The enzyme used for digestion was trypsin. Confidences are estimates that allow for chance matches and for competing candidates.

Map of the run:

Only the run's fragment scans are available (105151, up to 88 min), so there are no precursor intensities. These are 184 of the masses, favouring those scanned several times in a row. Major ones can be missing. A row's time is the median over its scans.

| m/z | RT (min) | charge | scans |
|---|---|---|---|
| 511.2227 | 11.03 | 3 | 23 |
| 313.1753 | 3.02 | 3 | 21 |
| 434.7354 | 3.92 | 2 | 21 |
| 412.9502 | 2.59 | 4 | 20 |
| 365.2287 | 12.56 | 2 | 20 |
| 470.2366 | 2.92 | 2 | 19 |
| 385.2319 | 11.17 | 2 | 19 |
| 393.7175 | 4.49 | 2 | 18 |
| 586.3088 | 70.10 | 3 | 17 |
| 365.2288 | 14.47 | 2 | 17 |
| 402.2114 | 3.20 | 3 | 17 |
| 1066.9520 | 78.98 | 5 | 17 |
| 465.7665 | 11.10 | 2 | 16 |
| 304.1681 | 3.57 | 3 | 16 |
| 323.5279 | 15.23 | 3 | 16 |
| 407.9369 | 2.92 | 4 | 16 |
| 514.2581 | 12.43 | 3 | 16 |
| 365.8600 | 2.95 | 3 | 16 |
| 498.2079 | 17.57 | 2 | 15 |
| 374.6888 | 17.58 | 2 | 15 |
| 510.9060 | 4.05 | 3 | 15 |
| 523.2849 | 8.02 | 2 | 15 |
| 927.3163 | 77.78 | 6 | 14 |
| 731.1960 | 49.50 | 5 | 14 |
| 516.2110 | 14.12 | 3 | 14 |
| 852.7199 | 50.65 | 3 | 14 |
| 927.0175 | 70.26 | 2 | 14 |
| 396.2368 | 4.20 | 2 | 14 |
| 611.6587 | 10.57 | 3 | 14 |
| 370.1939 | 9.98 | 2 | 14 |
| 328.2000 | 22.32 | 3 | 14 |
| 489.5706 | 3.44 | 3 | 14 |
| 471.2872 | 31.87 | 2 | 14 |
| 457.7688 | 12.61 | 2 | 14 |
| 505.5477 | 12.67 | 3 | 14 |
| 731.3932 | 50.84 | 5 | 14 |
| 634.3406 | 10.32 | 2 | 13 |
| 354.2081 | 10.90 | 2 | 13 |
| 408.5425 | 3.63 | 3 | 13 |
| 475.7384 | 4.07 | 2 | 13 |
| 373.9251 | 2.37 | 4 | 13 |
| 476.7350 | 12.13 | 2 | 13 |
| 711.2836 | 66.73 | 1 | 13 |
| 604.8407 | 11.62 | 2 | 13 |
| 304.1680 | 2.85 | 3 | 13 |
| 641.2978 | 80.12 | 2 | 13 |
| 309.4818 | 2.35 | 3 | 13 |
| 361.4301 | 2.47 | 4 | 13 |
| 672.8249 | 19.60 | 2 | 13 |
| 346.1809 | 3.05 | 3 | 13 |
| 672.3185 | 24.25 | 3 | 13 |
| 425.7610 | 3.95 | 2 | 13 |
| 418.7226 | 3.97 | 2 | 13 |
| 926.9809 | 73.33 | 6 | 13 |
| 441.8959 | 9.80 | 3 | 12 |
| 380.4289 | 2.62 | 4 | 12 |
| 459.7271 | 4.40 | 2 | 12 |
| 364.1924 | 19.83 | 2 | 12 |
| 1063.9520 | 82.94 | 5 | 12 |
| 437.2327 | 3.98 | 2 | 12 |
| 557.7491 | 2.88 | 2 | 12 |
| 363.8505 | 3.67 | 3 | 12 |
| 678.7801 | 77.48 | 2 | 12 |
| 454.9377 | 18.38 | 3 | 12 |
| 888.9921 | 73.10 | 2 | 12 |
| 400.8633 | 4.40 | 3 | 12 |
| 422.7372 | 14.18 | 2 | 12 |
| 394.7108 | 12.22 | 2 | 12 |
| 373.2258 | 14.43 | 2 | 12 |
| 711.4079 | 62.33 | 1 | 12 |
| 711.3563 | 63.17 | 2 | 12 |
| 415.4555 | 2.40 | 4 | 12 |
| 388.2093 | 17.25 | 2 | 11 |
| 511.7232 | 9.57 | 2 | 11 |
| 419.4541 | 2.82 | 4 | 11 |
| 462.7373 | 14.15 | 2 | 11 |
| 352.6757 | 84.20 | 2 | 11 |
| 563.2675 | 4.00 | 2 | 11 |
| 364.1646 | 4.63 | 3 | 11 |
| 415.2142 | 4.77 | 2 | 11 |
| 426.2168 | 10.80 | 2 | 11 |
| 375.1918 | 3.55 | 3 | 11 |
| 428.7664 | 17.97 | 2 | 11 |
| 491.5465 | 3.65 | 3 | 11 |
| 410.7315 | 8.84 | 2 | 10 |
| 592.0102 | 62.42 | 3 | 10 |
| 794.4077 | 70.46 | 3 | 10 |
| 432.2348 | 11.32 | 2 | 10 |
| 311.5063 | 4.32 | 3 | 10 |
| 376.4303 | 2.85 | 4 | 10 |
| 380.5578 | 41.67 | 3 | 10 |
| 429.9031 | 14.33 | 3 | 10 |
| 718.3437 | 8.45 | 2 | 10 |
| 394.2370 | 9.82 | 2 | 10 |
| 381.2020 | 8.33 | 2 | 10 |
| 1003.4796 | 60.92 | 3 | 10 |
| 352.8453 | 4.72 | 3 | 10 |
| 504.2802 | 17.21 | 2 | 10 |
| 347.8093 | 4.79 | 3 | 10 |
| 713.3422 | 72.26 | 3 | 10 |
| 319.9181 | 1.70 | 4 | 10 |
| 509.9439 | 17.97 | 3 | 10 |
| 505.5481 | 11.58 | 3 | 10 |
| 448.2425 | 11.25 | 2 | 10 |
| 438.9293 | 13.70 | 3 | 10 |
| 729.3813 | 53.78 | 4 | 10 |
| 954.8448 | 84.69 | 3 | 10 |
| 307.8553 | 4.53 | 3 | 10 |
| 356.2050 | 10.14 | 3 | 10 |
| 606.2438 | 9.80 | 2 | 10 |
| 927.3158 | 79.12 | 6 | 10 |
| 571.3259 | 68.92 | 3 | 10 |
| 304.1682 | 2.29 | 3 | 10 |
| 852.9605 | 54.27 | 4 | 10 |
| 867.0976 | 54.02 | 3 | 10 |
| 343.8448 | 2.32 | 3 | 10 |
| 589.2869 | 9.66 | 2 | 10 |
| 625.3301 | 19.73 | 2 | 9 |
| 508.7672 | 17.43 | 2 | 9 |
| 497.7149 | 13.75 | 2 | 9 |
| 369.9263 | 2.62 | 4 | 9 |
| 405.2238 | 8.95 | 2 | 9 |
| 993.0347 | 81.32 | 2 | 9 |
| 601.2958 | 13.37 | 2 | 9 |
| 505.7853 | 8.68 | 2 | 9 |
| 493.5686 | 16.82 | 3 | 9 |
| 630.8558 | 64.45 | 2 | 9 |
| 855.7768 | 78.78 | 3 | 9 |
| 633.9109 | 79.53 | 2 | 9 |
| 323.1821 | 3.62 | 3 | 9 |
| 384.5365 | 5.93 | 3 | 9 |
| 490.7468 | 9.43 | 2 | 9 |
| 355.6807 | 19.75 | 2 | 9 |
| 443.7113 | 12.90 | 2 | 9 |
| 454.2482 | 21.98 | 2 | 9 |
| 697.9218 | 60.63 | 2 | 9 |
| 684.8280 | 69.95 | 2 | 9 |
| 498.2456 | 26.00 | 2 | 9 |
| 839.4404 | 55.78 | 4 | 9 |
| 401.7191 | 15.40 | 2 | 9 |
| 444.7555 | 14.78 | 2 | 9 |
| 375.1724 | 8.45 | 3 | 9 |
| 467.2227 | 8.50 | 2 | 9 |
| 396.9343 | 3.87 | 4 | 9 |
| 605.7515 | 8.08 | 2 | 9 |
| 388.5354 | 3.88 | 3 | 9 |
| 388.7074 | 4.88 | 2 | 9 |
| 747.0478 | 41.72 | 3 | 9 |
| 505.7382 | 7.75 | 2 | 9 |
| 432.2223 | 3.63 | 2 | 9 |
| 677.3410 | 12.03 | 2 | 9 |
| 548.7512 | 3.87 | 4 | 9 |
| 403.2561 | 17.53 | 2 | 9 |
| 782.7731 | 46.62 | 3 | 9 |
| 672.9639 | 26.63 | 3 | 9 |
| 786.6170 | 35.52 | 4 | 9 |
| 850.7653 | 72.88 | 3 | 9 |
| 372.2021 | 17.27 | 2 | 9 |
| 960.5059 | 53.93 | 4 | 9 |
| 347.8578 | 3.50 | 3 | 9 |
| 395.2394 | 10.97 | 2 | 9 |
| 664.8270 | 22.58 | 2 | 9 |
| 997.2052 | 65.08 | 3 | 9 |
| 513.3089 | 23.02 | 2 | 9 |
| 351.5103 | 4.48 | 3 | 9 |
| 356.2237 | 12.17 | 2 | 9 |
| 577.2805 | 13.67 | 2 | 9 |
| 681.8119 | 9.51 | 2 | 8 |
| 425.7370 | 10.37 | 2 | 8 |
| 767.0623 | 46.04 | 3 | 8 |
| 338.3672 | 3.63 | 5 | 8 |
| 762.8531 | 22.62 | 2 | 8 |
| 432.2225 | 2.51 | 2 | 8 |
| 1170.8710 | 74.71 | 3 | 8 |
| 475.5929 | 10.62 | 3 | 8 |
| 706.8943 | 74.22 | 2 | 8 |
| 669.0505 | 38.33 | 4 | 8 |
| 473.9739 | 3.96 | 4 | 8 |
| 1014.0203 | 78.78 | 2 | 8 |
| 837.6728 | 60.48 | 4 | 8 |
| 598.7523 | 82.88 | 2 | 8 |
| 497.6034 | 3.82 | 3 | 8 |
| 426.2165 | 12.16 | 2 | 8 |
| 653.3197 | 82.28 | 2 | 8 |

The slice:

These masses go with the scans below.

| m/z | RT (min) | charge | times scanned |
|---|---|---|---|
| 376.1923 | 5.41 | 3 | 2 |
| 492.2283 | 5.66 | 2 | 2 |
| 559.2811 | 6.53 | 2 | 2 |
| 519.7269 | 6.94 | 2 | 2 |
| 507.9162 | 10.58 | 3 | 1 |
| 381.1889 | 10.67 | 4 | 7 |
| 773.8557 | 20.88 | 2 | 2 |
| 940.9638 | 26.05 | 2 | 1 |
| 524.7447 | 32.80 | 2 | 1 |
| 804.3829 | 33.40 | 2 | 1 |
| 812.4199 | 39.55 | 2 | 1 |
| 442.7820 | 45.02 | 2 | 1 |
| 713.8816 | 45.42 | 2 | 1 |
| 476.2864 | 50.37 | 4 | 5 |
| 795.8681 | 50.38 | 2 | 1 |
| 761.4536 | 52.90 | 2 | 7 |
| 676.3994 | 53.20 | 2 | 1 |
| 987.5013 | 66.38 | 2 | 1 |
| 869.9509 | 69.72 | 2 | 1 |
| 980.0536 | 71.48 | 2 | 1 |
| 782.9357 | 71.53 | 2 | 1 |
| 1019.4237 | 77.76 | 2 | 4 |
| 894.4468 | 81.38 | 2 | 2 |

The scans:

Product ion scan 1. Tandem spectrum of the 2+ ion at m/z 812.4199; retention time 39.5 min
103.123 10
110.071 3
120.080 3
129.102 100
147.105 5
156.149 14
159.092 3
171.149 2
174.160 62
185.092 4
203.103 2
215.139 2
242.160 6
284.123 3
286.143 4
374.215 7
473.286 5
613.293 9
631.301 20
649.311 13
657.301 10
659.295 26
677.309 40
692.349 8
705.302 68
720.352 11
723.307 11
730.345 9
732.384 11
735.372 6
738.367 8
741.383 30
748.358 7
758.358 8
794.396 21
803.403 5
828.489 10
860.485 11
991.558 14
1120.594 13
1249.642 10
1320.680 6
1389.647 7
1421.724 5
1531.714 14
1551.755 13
Assigned peaks:
185.092: b2-H2O
203.103: b2
286.143: b3-H2O
374.215: y3
473.286: y4
803.403: p-H2O++
828.489: y7
991.558: y8
1120.594: y9
1249.642: y10
1320.680: y11
1421.724: y12
Sequences that fit:
#1 TTTAEEYELLVAQR (90%)

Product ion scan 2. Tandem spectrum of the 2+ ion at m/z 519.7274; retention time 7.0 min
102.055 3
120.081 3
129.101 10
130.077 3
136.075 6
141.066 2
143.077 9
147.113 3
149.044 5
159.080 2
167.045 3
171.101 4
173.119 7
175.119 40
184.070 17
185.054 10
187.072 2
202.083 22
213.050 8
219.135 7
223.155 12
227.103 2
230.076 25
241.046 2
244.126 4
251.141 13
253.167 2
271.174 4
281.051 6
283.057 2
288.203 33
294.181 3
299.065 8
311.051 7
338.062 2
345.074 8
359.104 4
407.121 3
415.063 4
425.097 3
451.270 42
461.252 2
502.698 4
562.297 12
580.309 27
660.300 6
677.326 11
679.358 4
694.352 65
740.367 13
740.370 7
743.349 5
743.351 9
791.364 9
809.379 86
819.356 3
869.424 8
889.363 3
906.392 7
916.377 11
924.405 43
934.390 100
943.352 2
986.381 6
Assigned peaks:
102.055: imm(E)
136.075: imm(Y)
175.119: y1
202.083: a2
213.050: b2-NH3
230.076: b2
271.174: y2-NH3
288.203: y2
451.270: y3
562.297: y4-H2O
580.309: y4
677.326: y5-NH3
694.352: y5
791.364: y6-H2O
809.379: y6
906.392: y7-H2O
924.405: y7
Sequences that fit:
#1 NDDNEYLR (99%)

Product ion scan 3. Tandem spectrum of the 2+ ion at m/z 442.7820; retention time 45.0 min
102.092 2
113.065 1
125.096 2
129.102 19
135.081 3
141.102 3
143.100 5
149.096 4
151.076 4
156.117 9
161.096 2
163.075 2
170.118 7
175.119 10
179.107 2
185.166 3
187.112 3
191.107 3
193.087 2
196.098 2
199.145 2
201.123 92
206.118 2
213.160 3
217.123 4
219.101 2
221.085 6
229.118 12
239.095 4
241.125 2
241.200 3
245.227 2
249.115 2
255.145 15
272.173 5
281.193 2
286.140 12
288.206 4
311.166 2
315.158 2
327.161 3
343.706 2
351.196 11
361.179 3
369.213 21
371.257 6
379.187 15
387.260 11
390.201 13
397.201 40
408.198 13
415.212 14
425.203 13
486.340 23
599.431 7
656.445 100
Assigned peaks:
175.119: y1
185.166: int LV-CO
199.145: int VV
201.123: a2
213.160: int LV
229.118: b2
286.140: b3
288.206: y2
486.340: y4
656.445: y6
Sequences that fit:
#1 EVGLVVLR (95%)

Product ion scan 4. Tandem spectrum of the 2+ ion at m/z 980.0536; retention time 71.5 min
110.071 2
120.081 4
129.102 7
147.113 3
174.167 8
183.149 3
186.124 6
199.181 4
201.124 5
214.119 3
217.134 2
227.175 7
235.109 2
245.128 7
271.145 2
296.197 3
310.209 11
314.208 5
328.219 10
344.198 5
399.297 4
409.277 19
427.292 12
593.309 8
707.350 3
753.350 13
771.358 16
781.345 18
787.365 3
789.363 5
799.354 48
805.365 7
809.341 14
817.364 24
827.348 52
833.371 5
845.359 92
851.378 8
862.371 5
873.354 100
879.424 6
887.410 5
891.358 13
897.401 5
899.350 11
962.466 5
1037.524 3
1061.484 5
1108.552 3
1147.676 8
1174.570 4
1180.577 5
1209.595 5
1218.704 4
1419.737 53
Assigned peaks:
129.102: y1-H2O
147.113: y1
199.181: a2
227.175: b2
310.209: b3-H2O
328.219: b3
399.297: a4
409.277: b4-H2O
427.292: b4
1037.524: y9
1108.552: y10
1209.595: y11
1419.737: y13
Sequences that fit:
#1 IITVIPLTADVYADDIVK (90%)

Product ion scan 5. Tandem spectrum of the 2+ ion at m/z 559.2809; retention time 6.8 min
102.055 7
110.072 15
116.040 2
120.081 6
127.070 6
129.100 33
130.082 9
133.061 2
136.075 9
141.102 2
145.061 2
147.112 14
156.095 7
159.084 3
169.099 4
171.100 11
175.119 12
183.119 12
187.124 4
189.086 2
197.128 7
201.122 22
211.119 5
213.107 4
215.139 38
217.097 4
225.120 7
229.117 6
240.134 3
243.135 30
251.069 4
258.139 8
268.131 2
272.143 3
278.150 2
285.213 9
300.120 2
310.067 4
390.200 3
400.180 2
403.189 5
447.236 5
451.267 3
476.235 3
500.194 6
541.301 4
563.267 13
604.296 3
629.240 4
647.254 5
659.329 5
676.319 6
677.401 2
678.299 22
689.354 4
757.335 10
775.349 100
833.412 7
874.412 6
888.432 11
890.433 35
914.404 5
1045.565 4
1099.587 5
Assigned peaks:
102.055: a1
147.112: y1
201.122: a2
229.117: b2
258.139: y2-NH3
390.200: y3
400.180: int LGND
604.296: y5
757.335: y7-H2O
775.349: y7
888.432: y8
Sequences that fit:
#1 EVLGNDVDQK isolated at M+1 (98%)

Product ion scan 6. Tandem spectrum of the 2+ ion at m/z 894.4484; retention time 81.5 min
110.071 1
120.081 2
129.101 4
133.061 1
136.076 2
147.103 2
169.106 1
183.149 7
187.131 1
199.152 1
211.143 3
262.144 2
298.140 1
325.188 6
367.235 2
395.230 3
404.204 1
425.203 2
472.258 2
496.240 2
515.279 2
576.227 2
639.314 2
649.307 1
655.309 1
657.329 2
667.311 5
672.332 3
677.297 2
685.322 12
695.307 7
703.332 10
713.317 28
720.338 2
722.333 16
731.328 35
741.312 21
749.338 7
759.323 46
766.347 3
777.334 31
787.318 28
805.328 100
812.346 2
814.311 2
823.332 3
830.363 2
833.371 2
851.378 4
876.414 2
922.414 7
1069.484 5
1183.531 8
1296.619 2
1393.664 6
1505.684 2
Assigned peaks:
120.081: imm(F)
129.101: y1-H2O
136.076: imm(Y)
262.144: y2
367.235: a4
395.230: b4
425.203: y3
496.240: y4
722.333: y6
833.371: y7-H2O
851.378: y7
922.414: y8
1069.484: y9
1183.531: y10
1296.619: y11
1393.664: y12
Sequences that fit:
#1 [Gln->pyro-Glu]-QGLLPLNFAEPEAYDK (90%)

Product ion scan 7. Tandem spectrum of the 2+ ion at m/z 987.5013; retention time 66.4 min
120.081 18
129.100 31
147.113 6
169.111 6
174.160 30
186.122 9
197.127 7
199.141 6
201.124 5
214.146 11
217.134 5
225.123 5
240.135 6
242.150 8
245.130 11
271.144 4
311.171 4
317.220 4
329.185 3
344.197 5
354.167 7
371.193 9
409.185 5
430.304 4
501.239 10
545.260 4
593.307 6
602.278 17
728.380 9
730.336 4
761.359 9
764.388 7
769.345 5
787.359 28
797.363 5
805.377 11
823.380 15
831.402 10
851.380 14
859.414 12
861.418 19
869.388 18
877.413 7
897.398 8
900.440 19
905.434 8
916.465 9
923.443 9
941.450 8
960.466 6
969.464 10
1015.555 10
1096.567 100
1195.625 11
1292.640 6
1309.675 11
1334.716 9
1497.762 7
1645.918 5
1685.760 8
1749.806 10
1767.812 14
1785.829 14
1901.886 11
Assigned peaks:
120.081: imm(F)
147.113: y1
186.122: y2-H2O
197.127: int VP
225.123: b2-NH3
242.150: b2
311.171: int NVP
354.167: b3-NH3
371.193: b3
409.185: int FFN
501.239: b4-NH3
545.260: y5
602.278: y6
730.336: y7
761.359: b6-H2O
769.345: y8-H2O
787.359: y8
861.418: b7-NH3
900.440: y9
1096.567: y11
1195.625: y12
1292.640: y13-NH3
1309.675: y13
Sequences that fit:
#1 QLEFFNVPVLGQGPDEGK (99%)

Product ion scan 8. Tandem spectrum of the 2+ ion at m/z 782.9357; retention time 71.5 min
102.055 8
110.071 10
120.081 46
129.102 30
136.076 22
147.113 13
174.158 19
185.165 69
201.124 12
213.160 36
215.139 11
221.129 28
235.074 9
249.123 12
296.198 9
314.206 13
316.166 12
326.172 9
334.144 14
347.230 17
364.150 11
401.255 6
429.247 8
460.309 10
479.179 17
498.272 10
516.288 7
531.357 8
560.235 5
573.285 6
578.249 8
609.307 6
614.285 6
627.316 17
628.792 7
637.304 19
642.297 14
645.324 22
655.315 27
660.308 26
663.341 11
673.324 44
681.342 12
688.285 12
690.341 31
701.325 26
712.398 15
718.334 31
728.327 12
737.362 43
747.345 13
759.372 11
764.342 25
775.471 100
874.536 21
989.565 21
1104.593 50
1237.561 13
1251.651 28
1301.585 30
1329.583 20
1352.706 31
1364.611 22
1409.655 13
Assigned peaks:
120.081: imm(F)
129.102: y1-H2O
147.113: y1
185.165: a2
201.124: int VT
213.160: b2
221.129: int TF-CO
249.123: int TF
296.198: b3-H2O
314.206: b3
316.166: int PFA
347.230: y3
364.150: int TFD
429.247: int PFAI
460.309: y4
479.179: int TFDD
531.357: y5
673.324: b6-H2O
775.471: y7
874.536: y8
989.565: y9
1104.593: y10
1251.651: y11
1352.706: y12
Sequences that fit:
#1 LVTFDDVPFAISLK (99%)

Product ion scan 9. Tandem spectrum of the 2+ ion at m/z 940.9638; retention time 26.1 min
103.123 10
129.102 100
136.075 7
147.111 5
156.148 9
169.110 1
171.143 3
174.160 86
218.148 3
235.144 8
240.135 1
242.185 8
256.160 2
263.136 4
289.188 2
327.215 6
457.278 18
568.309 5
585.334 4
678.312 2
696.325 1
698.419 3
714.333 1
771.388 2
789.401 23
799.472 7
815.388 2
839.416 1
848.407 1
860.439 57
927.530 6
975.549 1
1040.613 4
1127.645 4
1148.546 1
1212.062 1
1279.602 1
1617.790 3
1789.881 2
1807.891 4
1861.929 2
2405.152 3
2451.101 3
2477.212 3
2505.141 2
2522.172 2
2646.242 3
Assigned peaks:
129.102: y1-H2O
136.075: imm(Y)
147.111: y1
218.148: y2
235.144: a2
263.136: b2
289.188: y3
457.278: y5
568.309: y6-NH3
585.334: y6
698.419: y7
799.472: y8
927.530: y9
1040.613: y10
1127.645: y11
1617.790: y16
Sequences that fit:
#1 VYGTDCNSLQTIQPAAAK isolated at M+1 (99%)

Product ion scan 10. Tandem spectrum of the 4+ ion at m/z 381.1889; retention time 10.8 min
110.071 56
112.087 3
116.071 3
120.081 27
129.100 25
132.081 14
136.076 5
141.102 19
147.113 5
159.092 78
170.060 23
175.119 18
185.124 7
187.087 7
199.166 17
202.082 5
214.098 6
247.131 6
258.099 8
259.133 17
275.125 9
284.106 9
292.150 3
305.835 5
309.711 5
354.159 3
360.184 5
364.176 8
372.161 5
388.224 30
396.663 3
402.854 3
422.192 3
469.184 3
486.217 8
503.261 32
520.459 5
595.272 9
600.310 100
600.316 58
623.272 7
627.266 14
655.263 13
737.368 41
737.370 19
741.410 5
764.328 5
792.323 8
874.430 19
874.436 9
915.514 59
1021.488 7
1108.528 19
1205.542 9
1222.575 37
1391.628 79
Assigned peaks:
110.071: imm(H)
112.087: imm(R-NH3)
120.081: imm(F)
159.092: imm(W)
175.119: y1
202.082: int NS
247.131: int HH-CO
275.125: int HH
292.150: y7+++
360.184: y6-H2O++
388.224: y3
422.192: int FHH
503.261: y4
600.310: y5
737.368: y6
874.430: y7
1021.488: y8
1108.528: y9
1205.542: y10-NH3
1222.575: y10
1391.628: y11-NH3
Sequences that fit:
#1 LWNSFHHPDNVR (99%)

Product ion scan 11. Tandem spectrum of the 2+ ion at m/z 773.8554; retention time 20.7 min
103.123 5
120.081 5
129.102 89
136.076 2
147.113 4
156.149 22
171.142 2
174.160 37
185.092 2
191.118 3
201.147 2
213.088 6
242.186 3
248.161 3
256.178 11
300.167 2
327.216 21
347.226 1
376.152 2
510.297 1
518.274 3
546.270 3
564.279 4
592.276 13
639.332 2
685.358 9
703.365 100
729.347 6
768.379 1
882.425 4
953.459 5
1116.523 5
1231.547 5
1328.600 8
Assigned peaks:
120.081: imm(F)
129.102: y1-H2O
136.076: imm(Y)
147.113: y1
191.118: a2
248.161: y2
347.226: y3
510.297: y4
639.332: y5
768.379: y6
882.425: y7
953.459: y8
1116.523: y9
1231.547: y10
1328.600: y11
Sequences that fit:
#1 FAPDYANEEYVTK (90%)

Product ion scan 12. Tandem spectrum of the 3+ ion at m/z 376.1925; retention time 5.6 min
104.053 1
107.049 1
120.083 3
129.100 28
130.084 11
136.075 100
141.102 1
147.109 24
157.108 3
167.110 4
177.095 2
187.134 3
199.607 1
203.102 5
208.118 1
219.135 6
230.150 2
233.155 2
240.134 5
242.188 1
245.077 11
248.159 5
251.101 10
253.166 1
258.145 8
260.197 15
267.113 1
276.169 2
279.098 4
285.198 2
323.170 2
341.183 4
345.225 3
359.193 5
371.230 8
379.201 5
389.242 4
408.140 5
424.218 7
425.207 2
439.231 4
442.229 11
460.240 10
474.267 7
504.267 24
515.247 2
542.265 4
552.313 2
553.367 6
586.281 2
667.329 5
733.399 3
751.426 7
Assigned peaks:
130.084: y1-NH3
136.075: imm(Y)
203.102: int TT
230.150: a2
240.134: b2-H2O
242.188: y2-H2O
245.077: int DE
251.101: int YD-CO
258.145: b2
260.197: y2
279.098: int YD
341.183: b3-H2O
359.193: b3
371.230: y3-H2O
389.242: y3
408.140: int YDE
442.229: b4-H2O
460.240: b4
504.267: y4
667.329: y5
Sequences that fit:
#1 KETTYDEIK (99%)

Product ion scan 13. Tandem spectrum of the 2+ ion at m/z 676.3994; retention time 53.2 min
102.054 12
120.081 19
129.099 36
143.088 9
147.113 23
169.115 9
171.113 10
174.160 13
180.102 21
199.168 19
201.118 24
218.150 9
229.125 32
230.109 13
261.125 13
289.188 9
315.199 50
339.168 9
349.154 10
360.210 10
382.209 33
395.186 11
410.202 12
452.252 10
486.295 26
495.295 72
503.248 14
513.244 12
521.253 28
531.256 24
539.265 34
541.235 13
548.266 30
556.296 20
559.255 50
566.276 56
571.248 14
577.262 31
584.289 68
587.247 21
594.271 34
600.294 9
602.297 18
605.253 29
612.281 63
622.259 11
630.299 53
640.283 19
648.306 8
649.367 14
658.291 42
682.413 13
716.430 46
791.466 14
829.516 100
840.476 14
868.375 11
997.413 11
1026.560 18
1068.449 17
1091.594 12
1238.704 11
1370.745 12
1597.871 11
Assigned peaks:
147.113: y1
171.113: b2
218.150: y2
289.188: y3
339.168: b4
382.209: a5
410.202: b5
716.430: y8
829.516: y9
1238.704: y14
Sequences that fit:
#1 LGAN[Ammonia-loss]AILGVSLAAAK (70%)

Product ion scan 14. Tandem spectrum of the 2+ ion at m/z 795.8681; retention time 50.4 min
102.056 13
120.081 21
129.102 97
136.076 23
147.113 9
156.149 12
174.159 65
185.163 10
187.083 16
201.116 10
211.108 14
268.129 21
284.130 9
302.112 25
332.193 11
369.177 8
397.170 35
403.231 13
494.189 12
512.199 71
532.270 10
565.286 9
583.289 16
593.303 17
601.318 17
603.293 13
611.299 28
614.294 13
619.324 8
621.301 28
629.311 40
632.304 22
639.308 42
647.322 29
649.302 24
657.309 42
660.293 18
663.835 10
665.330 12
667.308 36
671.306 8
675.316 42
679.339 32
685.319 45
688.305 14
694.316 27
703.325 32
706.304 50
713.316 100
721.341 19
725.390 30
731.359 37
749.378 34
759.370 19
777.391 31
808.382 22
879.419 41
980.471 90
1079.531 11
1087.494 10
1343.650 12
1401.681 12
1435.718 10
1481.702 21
Assigned peaks:
102.056: imm(E)
120.081: imm(F)
129.102: y1-H2O
147.113: y1
211.108: b2
268.129: b3
332.193: y3
369.177: a4
397.170: b4
403.231: y4
494.189: b5-H2O
512.199: b5
532.270: y5
679.339: y6
808.382: y7
879.419: y8
980.471: y9
1079.531: y10
Sequences that fit:
#1 LN[Ammonia-loss]GEDVTAEFEANAK (75%)

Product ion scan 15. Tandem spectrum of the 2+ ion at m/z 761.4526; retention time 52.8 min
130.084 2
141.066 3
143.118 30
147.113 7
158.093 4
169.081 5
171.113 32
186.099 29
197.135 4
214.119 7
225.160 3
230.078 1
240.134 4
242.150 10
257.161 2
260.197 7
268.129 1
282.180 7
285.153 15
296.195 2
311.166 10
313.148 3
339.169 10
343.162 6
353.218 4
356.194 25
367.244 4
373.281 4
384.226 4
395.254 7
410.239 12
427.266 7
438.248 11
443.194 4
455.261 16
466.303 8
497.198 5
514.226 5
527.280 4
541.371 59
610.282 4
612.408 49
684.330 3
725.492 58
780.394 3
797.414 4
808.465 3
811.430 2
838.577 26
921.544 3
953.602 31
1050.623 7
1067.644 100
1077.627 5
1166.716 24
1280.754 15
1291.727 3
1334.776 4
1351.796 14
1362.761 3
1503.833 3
Assigned peaks:
130.084: y1-NH3
143.118: a2
147.113: y1
171.113: b2
214.119: int NV
230.078: int ND
240.134: int APA
242.150: b3
260.197: y2
282.180: int IAP
285.153: int VAN
339.169: b4-NH3
343.162: int NDI
353.218: int IAPA
356.194: b4
373.281: y3
384.226: int VANV
427.266: a5
455.261: b5
541.371: y5
612.408: y6
684.330: b7
725.492: y7
780.394: b8-NH3
797.414: b8
838.577: y8
953.602: y9
1050.623: y10-NH3
1067.644: y10
1166.716: y11
1280.754: y12
1334.776: y13-NH3
1351.796: y13
Sequences that fit:
#1 AVANVNDIIAPALIK (99%)

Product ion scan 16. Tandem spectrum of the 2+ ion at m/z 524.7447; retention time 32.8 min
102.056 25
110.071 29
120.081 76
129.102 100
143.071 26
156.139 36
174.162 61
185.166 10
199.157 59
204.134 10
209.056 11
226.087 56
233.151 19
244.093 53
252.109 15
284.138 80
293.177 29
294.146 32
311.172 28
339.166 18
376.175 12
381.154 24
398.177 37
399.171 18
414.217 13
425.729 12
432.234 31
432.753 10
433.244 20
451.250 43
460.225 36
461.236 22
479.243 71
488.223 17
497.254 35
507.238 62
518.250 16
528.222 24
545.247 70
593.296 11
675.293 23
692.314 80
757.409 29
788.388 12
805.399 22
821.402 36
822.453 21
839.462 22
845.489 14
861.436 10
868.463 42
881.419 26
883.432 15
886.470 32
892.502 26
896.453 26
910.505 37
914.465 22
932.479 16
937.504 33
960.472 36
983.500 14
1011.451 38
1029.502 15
Assigned peaks:
102.056: a1
110.071: imm(H)
120.081: imm(F)
244.093: b2
284.138: y2
339.166: b3-H2O
381.154: y3-NH3
398.177: y3
460.225: y7++
528.222: y4-NH3
545.247: y4
675.293: y5-NH3
692.314: y5
805.399: y6
Sequences that fit:
#1 ENLFFNHQ (99%)

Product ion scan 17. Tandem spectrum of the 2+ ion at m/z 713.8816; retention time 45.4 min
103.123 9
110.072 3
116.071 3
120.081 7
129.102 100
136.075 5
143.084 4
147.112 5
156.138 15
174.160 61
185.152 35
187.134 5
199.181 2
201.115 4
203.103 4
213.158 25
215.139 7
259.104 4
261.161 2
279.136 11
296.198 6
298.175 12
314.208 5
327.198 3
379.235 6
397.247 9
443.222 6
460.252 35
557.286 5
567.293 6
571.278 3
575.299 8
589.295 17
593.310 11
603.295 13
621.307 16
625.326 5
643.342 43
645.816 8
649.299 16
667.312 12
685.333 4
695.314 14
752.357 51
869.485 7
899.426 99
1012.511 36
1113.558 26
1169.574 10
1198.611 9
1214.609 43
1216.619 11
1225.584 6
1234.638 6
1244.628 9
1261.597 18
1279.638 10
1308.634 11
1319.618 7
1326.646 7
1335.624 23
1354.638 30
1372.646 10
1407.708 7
Assigned peaks:
120.081: imm(F)
136.075: imm(Y)
213.158: b2
296.198: b3-H2O
314.208: b3
397.247: b4-H2O
443.222: y4-NH3
460.252: y4
557.286: y9++
571.278: y5-H2O
589.295: y5
752.357: y6
899.426: y7
1012.511: y8
1113.558: y9
1214.609: y10
1234.638: b11-H2O
Sequences that fit:
#1 VLTTLFYEPSTR (99%)

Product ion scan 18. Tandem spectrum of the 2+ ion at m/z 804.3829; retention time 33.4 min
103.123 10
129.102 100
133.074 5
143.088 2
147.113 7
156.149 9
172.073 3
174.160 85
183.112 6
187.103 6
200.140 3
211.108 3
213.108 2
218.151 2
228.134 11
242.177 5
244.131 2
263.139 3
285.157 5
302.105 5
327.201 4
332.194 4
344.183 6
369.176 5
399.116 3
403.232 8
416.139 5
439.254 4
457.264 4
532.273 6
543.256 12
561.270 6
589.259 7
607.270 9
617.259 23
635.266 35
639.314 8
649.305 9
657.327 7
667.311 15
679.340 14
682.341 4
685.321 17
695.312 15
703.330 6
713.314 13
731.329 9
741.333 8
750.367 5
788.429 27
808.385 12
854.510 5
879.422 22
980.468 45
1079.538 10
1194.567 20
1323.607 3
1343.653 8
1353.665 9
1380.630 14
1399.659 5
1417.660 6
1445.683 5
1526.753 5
Assigned peaks:
129.102: y1-H2O
147.113: y1
200.140: a2
211.108: b2-NH3
218.151: y2
228.134: b2
285.157: b3
332.194: y3
403.232: y4
416.139: int NGED
532.273: y5
679.340: y6
808.385: y7
879.422: y8
980.468: y9
1079.538: y10
1194.567: y11
1323.607: y12
1380.630: y13
Sequences that fit:
#1 LNGEDVTAEFEANAK (99%)

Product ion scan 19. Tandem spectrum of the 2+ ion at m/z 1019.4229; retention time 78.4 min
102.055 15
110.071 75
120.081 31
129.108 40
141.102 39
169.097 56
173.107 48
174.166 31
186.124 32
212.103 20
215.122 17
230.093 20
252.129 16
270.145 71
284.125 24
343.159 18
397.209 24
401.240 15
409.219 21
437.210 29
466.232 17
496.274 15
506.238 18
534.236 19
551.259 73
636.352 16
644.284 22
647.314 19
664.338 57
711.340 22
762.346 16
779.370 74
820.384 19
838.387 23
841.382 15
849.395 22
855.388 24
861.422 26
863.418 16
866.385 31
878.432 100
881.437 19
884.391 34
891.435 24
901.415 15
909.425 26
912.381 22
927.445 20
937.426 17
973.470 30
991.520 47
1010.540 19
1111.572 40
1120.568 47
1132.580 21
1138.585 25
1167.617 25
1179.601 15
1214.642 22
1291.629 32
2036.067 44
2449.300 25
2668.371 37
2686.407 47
Assigned peaks: nothing assigned
Sequences that fit: no peptide assigned

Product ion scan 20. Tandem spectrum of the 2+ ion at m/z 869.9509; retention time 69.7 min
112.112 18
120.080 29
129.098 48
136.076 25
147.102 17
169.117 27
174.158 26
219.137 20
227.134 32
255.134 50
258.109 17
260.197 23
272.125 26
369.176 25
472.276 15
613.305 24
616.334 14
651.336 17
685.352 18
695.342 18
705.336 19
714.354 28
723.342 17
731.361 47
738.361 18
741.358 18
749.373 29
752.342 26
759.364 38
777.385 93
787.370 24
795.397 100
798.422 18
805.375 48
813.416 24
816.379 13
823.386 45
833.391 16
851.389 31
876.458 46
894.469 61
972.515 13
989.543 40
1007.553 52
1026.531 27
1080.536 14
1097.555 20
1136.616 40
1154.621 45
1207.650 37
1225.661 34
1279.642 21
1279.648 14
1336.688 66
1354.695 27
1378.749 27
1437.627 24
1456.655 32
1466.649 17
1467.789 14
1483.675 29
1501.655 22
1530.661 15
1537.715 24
Assigned peaks:
120.080: imm(F)
136.076: imm(Y)
272.125: b3
714.354: b7-H2O
777.385: y7-H2O
795.397: y7
876.458: y8-H2O
894.469: y8
989.543: y9-H2O
1007.553: y9
1136.616: y10-H2O
1154.621: y10
1207.650: y11-H2O
1225.661: y11
1336.688: y12-H2O
1354.695: y12
1467.789: y13
Sequences that fit:
#1 TS[Dehydrated]TIEAFLVGSEALYR (25%)
#2 T[Dehydrated]STIEAFLVGSEALYR (20%)
#3 TST[Dehydrated]IEAFLVGSEALYR (20%)
#4 TSTIEAFLVGS[Dehydrated]EALYR (10%)

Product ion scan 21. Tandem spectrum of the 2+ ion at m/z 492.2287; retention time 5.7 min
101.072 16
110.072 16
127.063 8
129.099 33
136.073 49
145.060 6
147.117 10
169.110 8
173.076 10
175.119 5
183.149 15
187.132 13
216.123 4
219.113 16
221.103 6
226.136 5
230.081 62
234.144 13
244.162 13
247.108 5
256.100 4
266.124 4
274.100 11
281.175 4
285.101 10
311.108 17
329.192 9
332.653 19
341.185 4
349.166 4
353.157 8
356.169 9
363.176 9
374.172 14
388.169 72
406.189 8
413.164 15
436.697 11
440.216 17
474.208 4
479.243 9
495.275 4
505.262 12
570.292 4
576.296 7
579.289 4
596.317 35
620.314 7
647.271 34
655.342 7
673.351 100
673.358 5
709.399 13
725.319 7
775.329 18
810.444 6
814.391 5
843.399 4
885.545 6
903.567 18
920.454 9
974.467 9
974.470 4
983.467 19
Assigned peaks:
136.073: imm(Y)
234.144: y2
247.108: b2-CH4SO
311.108: b2
349.166: y3
406.189: y4
505.262: y5
576.296: y6
655.342: y7-H2O
673.351: y7
Sequences that fit:
#1 YM[Oxidation]PAVGDSK (99%)

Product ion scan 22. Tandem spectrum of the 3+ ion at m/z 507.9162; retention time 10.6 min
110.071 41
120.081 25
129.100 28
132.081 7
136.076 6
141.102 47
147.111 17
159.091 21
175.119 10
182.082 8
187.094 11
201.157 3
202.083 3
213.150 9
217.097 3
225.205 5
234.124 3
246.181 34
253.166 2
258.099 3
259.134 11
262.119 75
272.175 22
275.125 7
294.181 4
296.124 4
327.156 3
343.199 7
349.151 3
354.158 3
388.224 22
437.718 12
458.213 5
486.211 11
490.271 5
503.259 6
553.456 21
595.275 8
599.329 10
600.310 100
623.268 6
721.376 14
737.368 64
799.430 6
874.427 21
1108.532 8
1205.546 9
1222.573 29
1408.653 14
Same neutral mass as scan 10, in a different charge state and at about the same time. The peaks in common include that scan's y1, y4, y5, y6, y7, y9 and y10.
Assigned peaks:
110.071: imm(H)
120.081: imm(F)
159.091: imm(W)
175.119: y1
202.083: int NS
272.175: a2
275.125: int HH
349.151: int NSF
437.718: y7++
486.211: int NSFH
503.259: y4
600.310: y5
737.368: y6
874.427: y7
1108.532: y9
1205.546: y10-NH3
1222.573: y10
1408.653: y11
Sequences that fit:
#1 LWNSFHHPDNVR (99%)

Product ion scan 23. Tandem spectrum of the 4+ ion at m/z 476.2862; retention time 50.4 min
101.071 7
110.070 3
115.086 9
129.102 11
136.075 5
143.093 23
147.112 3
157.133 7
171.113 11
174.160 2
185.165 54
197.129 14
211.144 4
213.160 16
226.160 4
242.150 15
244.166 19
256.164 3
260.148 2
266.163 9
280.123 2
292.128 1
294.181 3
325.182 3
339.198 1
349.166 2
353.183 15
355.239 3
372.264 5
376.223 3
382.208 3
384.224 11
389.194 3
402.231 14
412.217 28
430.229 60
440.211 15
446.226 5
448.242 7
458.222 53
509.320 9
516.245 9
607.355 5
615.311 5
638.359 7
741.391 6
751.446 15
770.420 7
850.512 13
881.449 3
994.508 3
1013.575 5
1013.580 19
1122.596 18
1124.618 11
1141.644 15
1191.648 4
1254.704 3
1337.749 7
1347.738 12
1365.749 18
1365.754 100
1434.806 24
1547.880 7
Assigned peaks:
101.071: imm(Q)
110.070: imm(H)
129.102: y1-H2O
136.075: imm(Y)
147.112: y1
185.165: a2
213.160: b2
242.150: int VAA
244.166: y2
256.164: int AAL
294.181: int LPT[Dehydrated]
355.239: b4
372.264: y3
376.223: y6++
509.320: y4
638.359: y5
751.446: y6
850.512: y7
1013.580: y8
1124.618: y9-NH3
1141.644: y9
1254.704: y10
1337.749: y11
1434.806: y12
1547.880: y13
Sequences that fit:
#1 IVAALPT[Dehydrated]IQYVLEHKPK (90%)

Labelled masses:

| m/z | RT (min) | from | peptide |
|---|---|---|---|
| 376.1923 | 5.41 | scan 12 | KETTYDEIK |
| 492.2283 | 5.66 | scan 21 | YM[Oxidation]PAVGDSK |
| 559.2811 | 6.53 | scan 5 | EVLGNDVDQK isolated at M+1 |
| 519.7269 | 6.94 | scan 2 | NDDNEYLR |
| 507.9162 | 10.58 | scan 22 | LWNSFHHPDNVR |
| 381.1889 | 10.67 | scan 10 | LWNSFHHPDNVR |
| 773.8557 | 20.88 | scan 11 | FAPDYANEEYVTK |
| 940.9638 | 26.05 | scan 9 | VYGTDCNSLQTIQPAAAK isolated at M+1 |
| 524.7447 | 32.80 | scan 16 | ENLFFNHQ |
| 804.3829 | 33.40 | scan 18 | LNGEDVTAEFEANAK |
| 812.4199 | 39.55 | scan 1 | TTTAEEYELLVAQR |
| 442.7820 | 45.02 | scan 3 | EVGLVVLR |
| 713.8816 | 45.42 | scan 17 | VLTTLFYEPSTR |
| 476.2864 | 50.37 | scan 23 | IVAALPT[Dehydrated]IQYVLEHKPK |
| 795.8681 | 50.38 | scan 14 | LN[Ammonia-loss]GEDVTAEFEANAK (uncertain) |
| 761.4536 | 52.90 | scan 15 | AVANVNDIIAPALIK |
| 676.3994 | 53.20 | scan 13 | LGAN[Ammonia-loss]AILGVSLAAAK (uncertain) |
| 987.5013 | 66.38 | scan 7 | QLEFFNVPVLGQGPDEGK |
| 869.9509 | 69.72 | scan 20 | TS[Dehydrated]TIEAFLVGSEALYR (only a guess) |
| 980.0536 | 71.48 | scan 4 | IITVIPLTADVYADDIVK |
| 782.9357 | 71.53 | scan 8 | LVTFDDVPFAISLK |
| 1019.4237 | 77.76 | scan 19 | no label |
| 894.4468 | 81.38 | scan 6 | [Gln->pyro-Glu]-QGLLPLNFAEPEAYDK |